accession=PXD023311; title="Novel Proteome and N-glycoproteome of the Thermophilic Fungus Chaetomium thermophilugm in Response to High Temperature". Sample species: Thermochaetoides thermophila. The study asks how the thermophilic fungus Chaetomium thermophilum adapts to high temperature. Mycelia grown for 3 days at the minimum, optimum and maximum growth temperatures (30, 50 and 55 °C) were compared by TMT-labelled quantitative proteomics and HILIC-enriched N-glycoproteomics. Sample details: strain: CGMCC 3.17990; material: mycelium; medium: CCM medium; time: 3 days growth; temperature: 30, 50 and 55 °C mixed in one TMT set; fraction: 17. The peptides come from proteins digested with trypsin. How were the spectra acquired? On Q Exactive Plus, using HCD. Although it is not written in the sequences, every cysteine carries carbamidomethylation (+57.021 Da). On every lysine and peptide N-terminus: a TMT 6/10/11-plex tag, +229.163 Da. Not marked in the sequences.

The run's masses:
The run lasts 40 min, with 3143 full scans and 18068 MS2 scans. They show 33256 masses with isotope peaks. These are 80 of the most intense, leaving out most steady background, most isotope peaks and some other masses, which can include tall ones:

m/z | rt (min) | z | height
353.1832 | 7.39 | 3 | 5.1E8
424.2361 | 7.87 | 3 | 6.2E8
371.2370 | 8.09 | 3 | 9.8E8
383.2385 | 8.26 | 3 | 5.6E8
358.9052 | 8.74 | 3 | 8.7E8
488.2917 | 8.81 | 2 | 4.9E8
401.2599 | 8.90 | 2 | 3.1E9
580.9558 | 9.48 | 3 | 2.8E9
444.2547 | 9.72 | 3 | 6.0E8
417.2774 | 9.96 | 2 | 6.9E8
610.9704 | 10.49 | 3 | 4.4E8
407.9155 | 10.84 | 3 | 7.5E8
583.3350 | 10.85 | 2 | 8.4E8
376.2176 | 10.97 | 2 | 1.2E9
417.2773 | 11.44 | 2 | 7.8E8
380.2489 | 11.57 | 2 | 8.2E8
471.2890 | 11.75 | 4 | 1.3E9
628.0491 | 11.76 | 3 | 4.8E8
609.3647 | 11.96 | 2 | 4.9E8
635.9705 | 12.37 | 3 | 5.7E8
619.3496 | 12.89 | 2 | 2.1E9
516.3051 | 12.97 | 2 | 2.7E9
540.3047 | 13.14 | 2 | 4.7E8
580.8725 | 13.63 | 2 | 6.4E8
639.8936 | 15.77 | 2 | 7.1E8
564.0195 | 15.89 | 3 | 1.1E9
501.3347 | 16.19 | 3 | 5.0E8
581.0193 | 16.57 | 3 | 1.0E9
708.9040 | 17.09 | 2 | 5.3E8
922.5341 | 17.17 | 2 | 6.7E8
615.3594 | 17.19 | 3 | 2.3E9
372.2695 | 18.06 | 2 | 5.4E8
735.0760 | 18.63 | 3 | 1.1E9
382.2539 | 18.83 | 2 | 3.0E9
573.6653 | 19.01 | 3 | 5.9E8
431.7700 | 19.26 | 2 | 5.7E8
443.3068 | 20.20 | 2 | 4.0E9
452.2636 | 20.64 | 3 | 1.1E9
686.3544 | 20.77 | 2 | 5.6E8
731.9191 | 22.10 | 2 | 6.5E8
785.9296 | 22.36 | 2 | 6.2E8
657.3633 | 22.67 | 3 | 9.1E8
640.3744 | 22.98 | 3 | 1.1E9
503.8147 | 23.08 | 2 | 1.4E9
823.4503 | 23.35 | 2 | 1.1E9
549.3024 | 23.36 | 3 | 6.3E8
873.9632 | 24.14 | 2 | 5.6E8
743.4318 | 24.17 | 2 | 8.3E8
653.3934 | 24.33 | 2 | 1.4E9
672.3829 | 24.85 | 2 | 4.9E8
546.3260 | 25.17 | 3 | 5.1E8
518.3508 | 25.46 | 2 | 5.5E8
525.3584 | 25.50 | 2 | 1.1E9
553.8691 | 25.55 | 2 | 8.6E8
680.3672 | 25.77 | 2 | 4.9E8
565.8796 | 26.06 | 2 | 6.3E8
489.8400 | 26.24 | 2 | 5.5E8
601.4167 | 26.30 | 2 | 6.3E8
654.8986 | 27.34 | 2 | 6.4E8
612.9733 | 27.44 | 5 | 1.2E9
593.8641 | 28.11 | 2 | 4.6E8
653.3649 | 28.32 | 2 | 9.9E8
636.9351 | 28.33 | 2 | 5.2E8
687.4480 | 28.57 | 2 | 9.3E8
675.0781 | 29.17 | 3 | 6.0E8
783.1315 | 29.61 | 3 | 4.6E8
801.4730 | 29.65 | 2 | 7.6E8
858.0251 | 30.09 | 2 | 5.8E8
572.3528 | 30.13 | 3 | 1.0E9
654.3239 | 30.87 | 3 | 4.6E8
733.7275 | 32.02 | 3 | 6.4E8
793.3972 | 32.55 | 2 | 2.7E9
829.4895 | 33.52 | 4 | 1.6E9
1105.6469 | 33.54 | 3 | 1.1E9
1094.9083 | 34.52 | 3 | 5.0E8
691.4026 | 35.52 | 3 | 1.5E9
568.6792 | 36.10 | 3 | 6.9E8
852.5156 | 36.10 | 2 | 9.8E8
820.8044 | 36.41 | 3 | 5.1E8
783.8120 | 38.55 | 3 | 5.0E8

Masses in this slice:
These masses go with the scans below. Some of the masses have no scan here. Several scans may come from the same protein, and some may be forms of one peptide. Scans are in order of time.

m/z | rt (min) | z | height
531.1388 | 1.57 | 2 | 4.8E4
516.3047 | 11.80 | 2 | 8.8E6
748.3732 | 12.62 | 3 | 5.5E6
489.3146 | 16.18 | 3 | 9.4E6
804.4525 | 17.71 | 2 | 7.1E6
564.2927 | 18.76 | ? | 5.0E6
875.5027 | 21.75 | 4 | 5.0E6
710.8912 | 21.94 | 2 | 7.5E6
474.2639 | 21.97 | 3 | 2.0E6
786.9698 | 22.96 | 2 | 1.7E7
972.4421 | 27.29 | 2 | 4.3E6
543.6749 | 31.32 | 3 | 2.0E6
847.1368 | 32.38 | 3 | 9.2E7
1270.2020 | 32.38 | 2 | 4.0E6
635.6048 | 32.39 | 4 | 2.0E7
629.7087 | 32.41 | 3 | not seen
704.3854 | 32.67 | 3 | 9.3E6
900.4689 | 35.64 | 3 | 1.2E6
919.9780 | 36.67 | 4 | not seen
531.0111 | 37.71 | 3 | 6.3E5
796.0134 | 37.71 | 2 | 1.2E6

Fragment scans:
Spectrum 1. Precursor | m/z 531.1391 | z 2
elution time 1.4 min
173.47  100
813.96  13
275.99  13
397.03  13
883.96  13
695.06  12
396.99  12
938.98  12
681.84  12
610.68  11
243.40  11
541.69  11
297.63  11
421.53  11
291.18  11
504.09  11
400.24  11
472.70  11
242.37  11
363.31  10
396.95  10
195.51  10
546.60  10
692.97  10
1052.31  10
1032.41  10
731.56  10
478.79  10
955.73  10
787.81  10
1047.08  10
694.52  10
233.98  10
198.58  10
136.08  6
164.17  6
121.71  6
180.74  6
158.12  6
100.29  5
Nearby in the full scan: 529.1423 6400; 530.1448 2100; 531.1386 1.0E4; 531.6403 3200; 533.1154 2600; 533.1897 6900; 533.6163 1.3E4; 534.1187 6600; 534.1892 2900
Peak assignments: none made
Interpretation: unidentified

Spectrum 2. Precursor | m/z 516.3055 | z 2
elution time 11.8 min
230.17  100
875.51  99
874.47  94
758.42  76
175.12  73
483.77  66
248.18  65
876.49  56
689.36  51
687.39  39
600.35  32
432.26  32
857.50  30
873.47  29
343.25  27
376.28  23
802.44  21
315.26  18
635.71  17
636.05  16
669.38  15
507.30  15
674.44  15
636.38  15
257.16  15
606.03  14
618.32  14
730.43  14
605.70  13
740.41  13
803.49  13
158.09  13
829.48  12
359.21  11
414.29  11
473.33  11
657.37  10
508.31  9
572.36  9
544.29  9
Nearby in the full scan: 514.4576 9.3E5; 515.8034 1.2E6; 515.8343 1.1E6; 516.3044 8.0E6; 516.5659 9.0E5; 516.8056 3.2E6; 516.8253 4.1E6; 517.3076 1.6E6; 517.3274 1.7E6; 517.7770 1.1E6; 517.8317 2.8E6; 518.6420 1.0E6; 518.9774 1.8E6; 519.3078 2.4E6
Peak assignments: 158.09 y1-NH3 | 175.12 y1 | 230.17 cleaved tag | 257.16 y2-NH3 | 315.26 a1 | 343.25 b1 | 414.29 b2 | 432.26 y4 | 507.30 prec-H2O^2+ | 572.36 a4 | 600.35 b4 | 618.32 y6 | 669.38 b5-H2O | 687.39 b5 | 689.36 y7 | 730.43 a6 | 740.41 b6-H2O | 758.42 b6 | 857.50 b7
Interpretation: LAGESAVR (prob. 99%)

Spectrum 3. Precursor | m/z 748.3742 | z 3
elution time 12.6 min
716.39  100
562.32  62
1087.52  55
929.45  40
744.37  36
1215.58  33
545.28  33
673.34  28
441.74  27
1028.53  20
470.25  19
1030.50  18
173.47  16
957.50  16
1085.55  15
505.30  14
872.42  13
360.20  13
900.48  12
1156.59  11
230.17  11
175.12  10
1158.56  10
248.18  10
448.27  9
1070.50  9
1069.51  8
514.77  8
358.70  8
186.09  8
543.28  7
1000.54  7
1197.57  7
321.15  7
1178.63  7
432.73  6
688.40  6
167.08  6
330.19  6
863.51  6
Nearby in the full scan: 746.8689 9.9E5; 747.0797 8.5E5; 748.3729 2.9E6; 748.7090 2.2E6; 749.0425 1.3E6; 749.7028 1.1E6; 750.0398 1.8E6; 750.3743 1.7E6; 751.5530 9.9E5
Peak assignments: 175.12 y1 | 186.09 internal-GQ | 230.17 cleaved tag | 360.20 y3 | 448.27 b2 | 470.25 y4-H2O | 505.30 b3 | 545.28 y5 | 562.32 b4 | 673.34 y6 | 688.40 a6 | 716.39 b6 | 744.37 y7 | 872.42 y8 | 900.48 b8 | 929.45 y9 | 957.50 b9 | 1000.54 a10 | 1028.53 b10 | 1030.50 y10 | 1069.51 y11-H2O | 1070.50 y11-NH3 | 1085.55 b11 | 1087.52 y11 | 1156.59 b12 | 1158.56 y12 | 1197.57 y13-H2O | 1215.58 y13
Interpretation: FAGGPGPSGAGAGTGQAQGQGQR (prob. 99%)

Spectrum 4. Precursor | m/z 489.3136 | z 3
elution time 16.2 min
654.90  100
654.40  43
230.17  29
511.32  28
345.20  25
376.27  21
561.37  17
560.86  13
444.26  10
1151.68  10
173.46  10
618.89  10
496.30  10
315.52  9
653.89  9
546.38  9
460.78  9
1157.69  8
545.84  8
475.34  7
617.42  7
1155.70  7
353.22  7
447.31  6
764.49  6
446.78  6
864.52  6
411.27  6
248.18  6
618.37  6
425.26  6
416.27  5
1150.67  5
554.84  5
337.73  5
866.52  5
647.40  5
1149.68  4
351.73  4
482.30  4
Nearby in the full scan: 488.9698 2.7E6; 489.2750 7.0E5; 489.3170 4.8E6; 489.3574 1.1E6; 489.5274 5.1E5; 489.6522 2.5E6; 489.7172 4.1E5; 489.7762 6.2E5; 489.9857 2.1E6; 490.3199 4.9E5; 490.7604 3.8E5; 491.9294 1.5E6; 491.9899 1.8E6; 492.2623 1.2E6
Peak assignments: 230.17 cleaved tag | 345.20 b1 | 351.73 b2^2+ | 376.27 y1 | 425.26 b3^2+ | 460.78 b4^2+ | 475.34 y2 | 496.30 b5^2+ | 545.84 b6^2+ | 546.38 y3 | 561.37 y6^2+ | 617.42 y4
Interpretation: DKFAAVK (prob. 99%)

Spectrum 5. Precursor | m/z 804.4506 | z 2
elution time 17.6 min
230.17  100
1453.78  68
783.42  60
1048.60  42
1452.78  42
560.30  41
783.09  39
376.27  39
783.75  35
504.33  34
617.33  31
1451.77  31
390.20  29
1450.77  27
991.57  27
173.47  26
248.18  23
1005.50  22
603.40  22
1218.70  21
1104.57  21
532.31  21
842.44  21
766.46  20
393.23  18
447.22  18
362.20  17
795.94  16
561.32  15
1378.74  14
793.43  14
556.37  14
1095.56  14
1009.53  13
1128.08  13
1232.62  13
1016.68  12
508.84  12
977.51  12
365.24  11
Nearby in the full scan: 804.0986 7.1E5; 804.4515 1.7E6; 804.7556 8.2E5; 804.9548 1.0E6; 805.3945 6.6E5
Peak assignments: 230.17 cleaved tag | 362.20 a1 | 376.27 y1 | 390.20 b1 | 447.22 b2 | 504.33 y2 | 532.31 a3 | 560.30 b3 | 603.40 y3 | 617.33 b4 | 766.46 y4 | 795.94 prec-NH3^2+ | 842.44 b6 | 977.51 a7 | 991.57 y6 | 1005.50 b7 | 1048.60 y7 | 1104.57 b8 | 1218.70 y9 | 1232.62 b9
Interpretation: CGLGPQYVQK (prob. 99%)

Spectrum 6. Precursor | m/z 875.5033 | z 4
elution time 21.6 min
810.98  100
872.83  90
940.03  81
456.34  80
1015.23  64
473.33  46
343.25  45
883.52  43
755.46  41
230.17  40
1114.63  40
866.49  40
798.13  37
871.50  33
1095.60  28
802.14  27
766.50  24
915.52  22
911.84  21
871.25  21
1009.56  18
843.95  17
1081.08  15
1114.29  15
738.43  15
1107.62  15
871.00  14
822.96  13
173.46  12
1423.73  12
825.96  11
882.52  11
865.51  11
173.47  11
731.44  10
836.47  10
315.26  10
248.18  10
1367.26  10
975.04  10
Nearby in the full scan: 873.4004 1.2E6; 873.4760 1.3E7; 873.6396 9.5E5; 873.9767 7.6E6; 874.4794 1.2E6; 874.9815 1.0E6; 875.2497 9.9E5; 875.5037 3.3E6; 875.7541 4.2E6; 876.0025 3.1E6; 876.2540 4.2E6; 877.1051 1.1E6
Peak assignments: 230.17 cleaved tag | 315.26 a1 | 343.25 b1 | 456.34 b2 | 473.33 y2 | 731.44 y14^3+ | 738.43 y5-NH3 | 755.46 y5 | 766.50 b5 | 798.13 y16^3+ | 802.14 b16^3+ | 810.98 y11^2+ | 836.47 y17^3+ | 866.49 y6-NH3 | 871.00 prec-H2O^4+ | 871.25 prec-NH3^4+ | 871.50 prec-NH3^4+ M+1 | 872.83 b18^3+ | 882.52 b12^2+ | 883.52 y6 | 911.84 y19^3+ | 915.52 b19^3+ | 940.03 b13^2+ | 1009.56 b22^3+ | 1015.23 y22^3+ | 1095.60 y8 | 1107.62 b8 | 1367.26 y19^2+
Interpretation: LIPVNPEDAEVKDPAKPDQPGQPK (prob. 99%)

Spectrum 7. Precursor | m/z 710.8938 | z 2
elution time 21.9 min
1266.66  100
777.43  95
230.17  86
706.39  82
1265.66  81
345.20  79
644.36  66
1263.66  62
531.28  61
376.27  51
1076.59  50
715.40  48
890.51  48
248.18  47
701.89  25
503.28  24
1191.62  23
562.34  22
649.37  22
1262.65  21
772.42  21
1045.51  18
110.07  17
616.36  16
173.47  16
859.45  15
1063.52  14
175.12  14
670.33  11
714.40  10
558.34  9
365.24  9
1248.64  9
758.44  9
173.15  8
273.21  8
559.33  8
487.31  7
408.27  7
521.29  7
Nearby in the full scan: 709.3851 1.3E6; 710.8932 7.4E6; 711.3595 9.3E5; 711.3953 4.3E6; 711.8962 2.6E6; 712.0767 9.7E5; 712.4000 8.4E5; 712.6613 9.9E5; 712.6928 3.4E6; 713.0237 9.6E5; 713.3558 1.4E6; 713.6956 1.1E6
Peak assignments: 230.17 cleaved tag | 345.20 b1 | 376.27 y1 | 487.31 y2-H2O | 503.28 a2 | 531.28 b2 | 562.34 y3 | 616.36 a3 | 644.36 b3 | 649.37 y4 | 701.89 prec-H2O^2+ | 706.39 y5 | 715.40 b4 | 772.42 b5 | 777.43 y6 | 859.45 b6 | 890.51 y7 | 1045.51 b8 | 1076.59 y8
Interpretation: DWLAGSGEK (prob. 99%)

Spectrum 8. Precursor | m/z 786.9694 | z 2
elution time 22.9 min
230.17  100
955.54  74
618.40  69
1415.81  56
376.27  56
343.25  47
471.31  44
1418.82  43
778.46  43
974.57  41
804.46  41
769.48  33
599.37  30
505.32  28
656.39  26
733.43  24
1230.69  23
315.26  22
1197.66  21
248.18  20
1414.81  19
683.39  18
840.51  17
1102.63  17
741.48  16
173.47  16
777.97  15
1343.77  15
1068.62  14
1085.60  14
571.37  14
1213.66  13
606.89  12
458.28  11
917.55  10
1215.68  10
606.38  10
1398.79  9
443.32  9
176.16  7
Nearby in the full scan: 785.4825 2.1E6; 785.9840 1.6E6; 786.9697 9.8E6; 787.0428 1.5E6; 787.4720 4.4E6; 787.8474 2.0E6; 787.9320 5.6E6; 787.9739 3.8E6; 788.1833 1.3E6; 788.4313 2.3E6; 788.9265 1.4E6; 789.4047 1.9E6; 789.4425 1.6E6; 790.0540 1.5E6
Peak assignments: 230.17 cleaved tag | 315.26 a1 | 343.25 b1 | 376.27 y1 | 443.32 a2 | 471.31 b2 | 505.32 y2 | 571.37 a3 | 599.37 b3 | 618.40 y3 | 656.39 b4 | 733.43 y4 | 741.48 a5 | 769.48 b5 | 777.97 prec-H2O^2+ | 778.46 prec-NH3^2+ | 804.46 y5 | 840.51 b6 | 917.55 y6 | 955.54 b7 | 974.57 y7 | 1068.62 b8 | 1085.60 y8-NH3 | 1102.63 y8 | 1197.66 b9 | 1213.66 y9-NH3 | 1230.69 y9
Interpretation: LQQGIADIEK (prob. 99%)

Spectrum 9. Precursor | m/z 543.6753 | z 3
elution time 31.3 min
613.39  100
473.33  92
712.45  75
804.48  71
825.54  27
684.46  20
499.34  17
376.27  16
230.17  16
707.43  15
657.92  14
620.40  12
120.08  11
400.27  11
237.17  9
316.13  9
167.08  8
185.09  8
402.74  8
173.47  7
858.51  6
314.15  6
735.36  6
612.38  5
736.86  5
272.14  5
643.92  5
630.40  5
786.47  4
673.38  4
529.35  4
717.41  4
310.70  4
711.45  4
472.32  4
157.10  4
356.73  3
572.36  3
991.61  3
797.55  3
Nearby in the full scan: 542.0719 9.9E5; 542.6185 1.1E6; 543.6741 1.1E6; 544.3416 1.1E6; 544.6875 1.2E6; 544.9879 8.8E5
Peak assignments: 120.08 immonium F | 157.10 internal-PS-CO | 167.08 internal-PS-H2O | 185.09 internal-PS | 230.17 cleaved tag | 237.17 y2^2+ | 310.70 y3^2+ | 376.27 y1 | 400.27 b2 | 402.74 y5^2+ | 473.33 y2 | 499.34 b3 | 613.39 b4 | 620.40 y3 | 684.46 a5 | 707.43 y4 | 712.45 b5 | 786.47 y5-H2O | 797.55 a6 | 804.48 y5 | 825.54 b6 | 991.61 b8-H2O
Interpretation: GLVNVLPSFPK (prob. 99%)

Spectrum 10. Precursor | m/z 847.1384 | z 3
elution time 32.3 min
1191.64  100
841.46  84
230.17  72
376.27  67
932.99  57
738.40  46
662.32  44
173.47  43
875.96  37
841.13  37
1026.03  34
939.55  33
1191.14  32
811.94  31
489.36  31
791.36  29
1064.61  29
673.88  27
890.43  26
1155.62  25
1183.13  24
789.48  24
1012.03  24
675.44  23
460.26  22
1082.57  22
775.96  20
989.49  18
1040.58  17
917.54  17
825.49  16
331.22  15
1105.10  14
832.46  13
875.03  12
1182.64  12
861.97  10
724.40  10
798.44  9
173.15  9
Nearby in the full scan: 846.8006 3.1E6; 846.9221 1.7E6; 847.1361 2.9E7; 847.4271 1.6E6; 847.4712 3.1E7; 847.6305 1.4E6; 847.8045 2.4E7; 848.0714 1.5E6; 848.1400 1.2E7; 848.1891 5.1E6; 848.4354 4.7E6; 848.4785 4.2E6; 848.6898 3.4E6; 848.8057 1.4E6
Peak assignments: 230.17 cleaved tag | 331.22 b1 | 376.27 y1 | 460.26 b2 | 489.36 y2 | 662.32 b4 | 673.88 b8^2+ | 675.44 y3 | 738.40 b9^2+ | 775.96 y8^2+ | 789.48 y4 | 791.36 b5 | 811.94 b10^2+ | 825.49 y9^2+ | 841.13 prec-H2O^3+ | 841.46 prec-NH3^3+ | 875.03 y10^2+ | 875.96 b11^2+ | 890.43 b6 | 917.54 y5 | 932.99 b12^2+ | 939.55 y11^2+ | 989.49 b7 | 1026.03 b13^2+ | 1040.58 y13^2+ | 1064.61 y6 | 1082.57 b14^2+ | 1105.10 y14^2+
Interpretation: TESDEVVKEFQNWIK (prob. 99%)

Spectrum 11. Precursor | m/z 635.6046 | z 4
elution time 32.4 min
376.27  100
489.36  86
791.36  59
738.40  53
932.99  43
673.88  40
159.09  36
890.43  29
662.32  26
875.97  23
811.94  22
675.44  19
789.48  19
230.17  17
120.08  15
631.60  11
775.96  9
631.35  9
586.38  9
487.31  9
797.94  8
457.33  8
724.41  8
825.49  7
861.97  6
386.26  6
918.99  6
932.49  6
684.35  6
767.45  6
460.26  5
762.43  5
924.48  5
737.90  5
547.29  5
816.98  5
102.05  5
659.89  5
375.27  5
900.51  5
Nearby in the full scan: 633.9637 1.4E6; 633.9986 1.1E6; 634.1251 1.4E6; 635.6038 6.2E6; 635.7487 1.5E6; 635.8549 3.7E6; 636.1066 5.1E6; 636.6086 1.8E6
Same neutral mass as scan 10, in a different charge state and at about the same time. The peaks in common include scan 10's b11^2+, b12^2+, y1, y2, y3, y4, y8^2+ and y9^2+.
Peak assignments: 102.05 immonium E | 120.08 immonium F | 159.09 immonium W | 230.17 cleaved tag | 376.27 y1 | 457.33 internal-VK | 460.26 b2 | 487.31 internal-KE | 489.36 y2 | 547.29 b3 | 586.38 internal-VKE | 631.35 prec-NH3^4+ | 631.60 prec-NH3^4+ M+1 | 662.32 b4 | 673.88 b8^2+ | 675.44 y3 | 738.40 b9^2+ | 762.43 internal-KEFQ | 767.45 y8-NH3^2+ | 775.96 y8^2+ | 789.48 y4 | 791.36 b5 | 811.94 b10^2+ | 816.98 y9-NH3^2+ | 825.49 y9^2+ | 875.97 b11^2+ | 890.43 b6 | 900.51 y5-NH3 | 924.48 b12-NH3^2+ | 932.99 b12^2+
Interpretation: TESDEVVKEFQNWIK (prob. 99%)

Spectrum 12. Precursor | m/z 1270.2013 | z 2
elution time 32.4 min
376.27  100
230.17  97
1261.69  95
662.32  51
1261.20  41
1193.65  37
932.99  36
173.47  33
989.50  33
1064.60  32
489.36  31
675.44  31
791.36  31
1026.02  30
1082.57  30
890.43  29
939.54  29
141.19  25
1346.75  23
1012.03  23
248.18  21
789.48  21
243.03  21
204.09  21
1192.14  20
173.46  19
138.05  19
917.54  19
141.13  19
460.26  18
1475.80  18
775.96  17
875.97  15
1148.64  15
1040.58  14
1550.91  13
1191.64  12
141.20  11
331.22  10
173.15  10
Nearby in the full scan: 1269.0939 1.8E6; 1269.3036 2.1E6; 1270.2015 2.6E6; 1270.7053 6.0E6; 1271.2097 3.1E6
The same neutral mass as scan 11, at another charge and at about the same time. Shared peaks include that scan's b6, b11^2+, b12^2+, y1, y2, y3, y4 and y8^2+.
Peak assignments: 230.17 cleaved tag | 331.22 b1 | 376.27 y1 | 460.26 b2 | 489.36 y2 | 662.32 b4 | 675.44 y3 | 775.96 y8^2+ | 789.48 y4 | 791.36 b5 | 875.97 b11^2+ | 890.43 b6 | 917.54 y5 | 932.99 b12^2+ | 939.54 y11^2+ | 989.50 b7 | 1026.02 b13^2+ | 1040.58 y13^2+ | 1064.60 y6 | 1082.57 b14^2+ | 1193.65 y7 | 1261.20 prec-H2O^2+ | 1261.69 prec-NH3^2+ | 1346.75 b8 | 1475.80 b9 | 1550.91 y8
Interpretation: TESDEVVKEFQNWIK (prob. 99%)

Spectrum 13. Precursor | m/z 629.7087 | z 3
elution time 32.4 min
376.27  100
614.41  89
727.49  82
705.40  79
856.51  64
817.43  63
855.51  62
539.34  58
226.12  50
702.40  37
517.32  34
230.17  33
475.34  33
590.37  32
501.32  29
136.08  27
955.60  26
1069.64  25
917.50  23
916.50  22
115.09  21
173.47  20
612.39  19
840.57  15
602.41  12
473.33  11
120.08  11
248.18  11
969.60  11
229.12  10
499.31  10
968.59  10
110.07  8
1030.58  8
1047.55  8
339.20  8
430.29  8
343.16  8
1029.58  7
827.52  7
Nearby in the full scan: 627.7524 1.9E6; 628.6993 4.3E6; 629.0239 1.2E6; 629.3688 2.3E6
Peak assignments: 229.12 internal-ID | 230.17 cleaved tag | 343.16 internal-IDN | 376.27 y1 | 473.33 a3 | 475.34 y2 | 501.32 b3 | 590.37 y3 | 614.41 b4 | 705.40 y4 | 727.49 b5 | 840.57 b6 | 955.60 b7 | 1047.55 y7 | 1069.64 b8
Interpretation: TGLIIIDNIDDVK (prob. 99%)

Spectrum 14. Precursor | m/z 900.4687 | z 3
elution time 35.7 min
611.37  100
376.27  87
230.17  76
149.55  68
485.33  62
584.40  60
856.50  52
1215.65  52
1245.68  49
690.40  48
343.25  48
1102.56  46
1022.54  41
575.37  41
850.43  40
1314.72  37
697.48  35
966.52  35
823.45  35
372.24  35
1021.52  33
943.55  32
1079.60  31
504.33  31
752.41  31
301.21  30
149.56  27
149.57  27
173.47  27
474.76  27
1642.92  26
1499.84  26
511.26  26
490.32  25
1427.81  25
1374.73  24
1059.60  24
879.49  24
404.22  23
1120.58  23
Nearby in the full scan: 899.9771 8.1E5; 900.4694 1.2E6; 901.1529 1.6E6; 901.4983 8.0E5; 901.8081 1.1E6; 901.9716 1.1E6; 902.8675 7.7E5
Peak assignments: 230.17 cleaved tag | 376.27 y1 | 490.32 y2 | 752.41 y4 | 823.45 y5 | 1021.52 b7 | 1022.54 y7 | 1120.58 b8
Interpretation: GM[Oxidation]LLM[Oxidation]VDVVVNNMAQAFDNK (prob. 90%)

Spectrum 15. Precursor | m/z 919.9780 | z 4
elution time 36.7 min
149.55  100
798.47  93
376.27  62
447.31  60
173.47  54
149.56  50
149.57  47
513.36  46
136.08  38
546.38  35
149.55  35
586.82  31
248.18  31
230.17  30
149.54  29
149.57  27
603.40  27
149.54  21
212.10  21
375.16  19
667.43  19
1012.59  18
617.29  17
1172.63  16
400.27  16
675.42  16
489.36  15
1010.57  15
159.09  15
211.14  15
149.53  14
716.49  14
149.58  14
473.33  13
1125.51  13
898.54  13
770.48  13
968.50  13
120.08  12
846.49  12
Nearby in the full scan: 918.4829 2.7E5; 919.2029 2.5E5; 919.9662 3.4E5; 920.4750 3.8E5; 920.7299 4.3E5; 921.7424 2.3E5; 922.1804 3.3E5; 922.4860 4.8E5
Peak assignments: 120.08 immonium F | 136.08 immonium Y | 230.17 cleaved tag | 375.16 internal-PNY | 376.27 y1 | 400.27 b2 | 447.31 y2 | 513.36 b3 | 546.38 y3 | 617.29 internal-PNYLE | 667.43 b5 | 675.42 y4 | 770.48 a6 | 798.47 b6 | 968.50 y16^2+ | 1172.63 b9
Interpretation: GLLPGMPNYLEYYPLLQAFNGGSM[Oxidation]EEVAK isolated at M+1 (prob. 85%)

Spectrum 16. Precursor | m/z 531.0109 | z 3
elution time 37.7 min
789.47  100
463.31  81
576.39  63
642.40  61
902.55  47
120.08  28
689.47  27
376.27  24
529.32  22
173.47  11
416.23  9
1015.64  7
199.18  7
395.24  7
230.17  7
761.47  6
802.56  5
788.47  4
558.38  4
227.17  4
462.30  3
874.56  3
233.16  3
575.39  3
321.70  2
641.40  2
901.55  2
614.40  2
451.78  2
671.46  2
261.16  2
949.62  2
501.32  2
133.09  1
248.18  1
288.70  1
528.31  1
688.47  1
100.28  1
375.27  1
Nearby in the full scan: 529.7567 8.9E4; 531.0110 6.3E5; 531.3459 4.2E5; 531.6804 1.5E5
Peak assignments: 120.08 immonium F | 199.18 internal-II-CO | 227.17 internal-II | 230.17 cleaved tag | 233.16 internal-IF-CO | 261.16 internal-IF | 288.70 y3^2+ | 376.27 y1 | 416.23 b2 | 463.31 y2 | 501.32 a3 | 529.32 b3 | 558.38 y3-H2O | 576.39 y3 | 614.40 a4 | 642.40 b4 | 671.46 y4-H2O | 689.47 y4 | 761.47 a5 | 789.47 b5 | 802.56 y5 | 874.56 a6 | 902.55 b6 | 949.62 y6 | 1015.64 b7
Interpretation: ADIIFIILSK (prob. 99%)

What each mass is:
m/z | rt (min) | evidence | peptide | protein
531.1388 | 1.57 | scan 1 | unassigned | -
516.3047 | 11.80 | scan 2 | LAGESAVR | BRO1 domain-containing protein (G0S3A2)
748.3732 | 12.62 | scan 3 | FAGGPGPSGAGAGTGQAQGQGQR | BRO1 domain-containing protein (G0S3A2)
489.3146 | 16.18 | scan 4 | DKFAAVK | BRO1 domain-containing protein (G0S3A2)
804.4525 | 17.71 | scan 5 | CGLGPQYVQK | 6-phosphogluconate dehydrogenase NADP-binding domain-containing protein (G0S5H5)
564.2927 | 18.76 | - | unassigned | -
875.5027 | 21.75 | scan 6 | LIPVNPEDAEVKDPAKPDQPGQPK | tRNA ligase (G0S6G2)
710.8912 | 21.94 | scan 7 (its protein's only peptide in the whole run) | DWLAGSGEK | Aspartic-type endopeptidase-like protein (G0S1H4) (rests on one peptide)
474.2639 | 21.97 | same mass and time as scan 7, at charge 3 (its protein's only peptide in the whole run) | DWLAGSGEK | Aspartic-type endopeptidase-like protein (G0S1H4) (rests on one peptide)
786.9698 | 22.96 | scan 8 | LQQGIADIEK | BRO1 domain-containing protein (G0S3A2)
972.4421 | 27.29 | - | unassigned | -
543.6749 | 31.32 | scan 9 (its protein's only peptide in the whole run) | GLVNVLPSFPK | Protein kinase domain-containing protein (G0SAN2) (rests on one peptide)
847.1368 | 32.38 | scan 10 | TESDEVVKEFQNWIK | alpha-amylase (G0S3D9)
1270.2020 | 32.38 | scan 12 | TESDEVVKEFQNWIK | alpha-amylase (G0S3D9)
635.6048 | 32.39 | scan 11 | TESDEVVKEFQNWIK | alpha-amylase (G0S3D9)
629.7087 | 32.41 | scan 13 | TGLIIIDNIDDVK | tRNA ligase (G0S6G2)
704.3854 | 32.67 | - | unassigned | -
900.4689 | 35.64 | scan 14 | GM[Oxidation]LLM[Oxidation]VDVVVNNMAQAFDNK | alpha-amylase (G0S3D9)
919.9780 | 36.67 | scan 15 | GLLPGMPNYLEYYPLLQAFNGGSM[Oxidation]EEVAK isolated at M+1 | alpha-amylase (G0S3D9)
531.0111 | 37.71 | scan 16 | ADIIFIILSK | 6-phosphogluconate dehydrogenase NADP-binding domain-containing protein (G0S5H5)
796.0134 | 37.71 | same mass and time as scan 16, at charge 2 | ADIIFIILSK | 6-phosphogluconate dehydrogenase NADP-binding domain-containing protein (G0S5H5)

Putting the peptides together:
- Scans 2, 3, 4 and 8: 4 peptides of BRO1 domain-containing protein (CTHT_0020270, G0S3A2, Chaetomium thermophilum). These scans cover residues 218-225, 443-452, 527-533 and 851-873 of its 889 residues.
- Scans 5 and 16: 2 peptides of 6-phosphogluconate dehydrogenase NADP-binding domain-containing protein (CTHT_0032980, G0S5H5, Chaetomium thermophilum). These scans cover residues 66-75 and 204-213 of its 428 residues.
- Scans 6 and 13: 2 peptides of tRNA ligase (CTHT_0034810, G0S6G2, Chaetomium thermophilum). These scans cover residues 270-282 and 760-783 of its 846 residues.
- Scans 10, 11, 12, 14 and 15: 3 peptides of alpha-amylase (CTHT_0020660, G0S3D9, Chaetomium thermophilum). These scans cover residues 131-150, 201-215 and 269-297 of its 533 residues.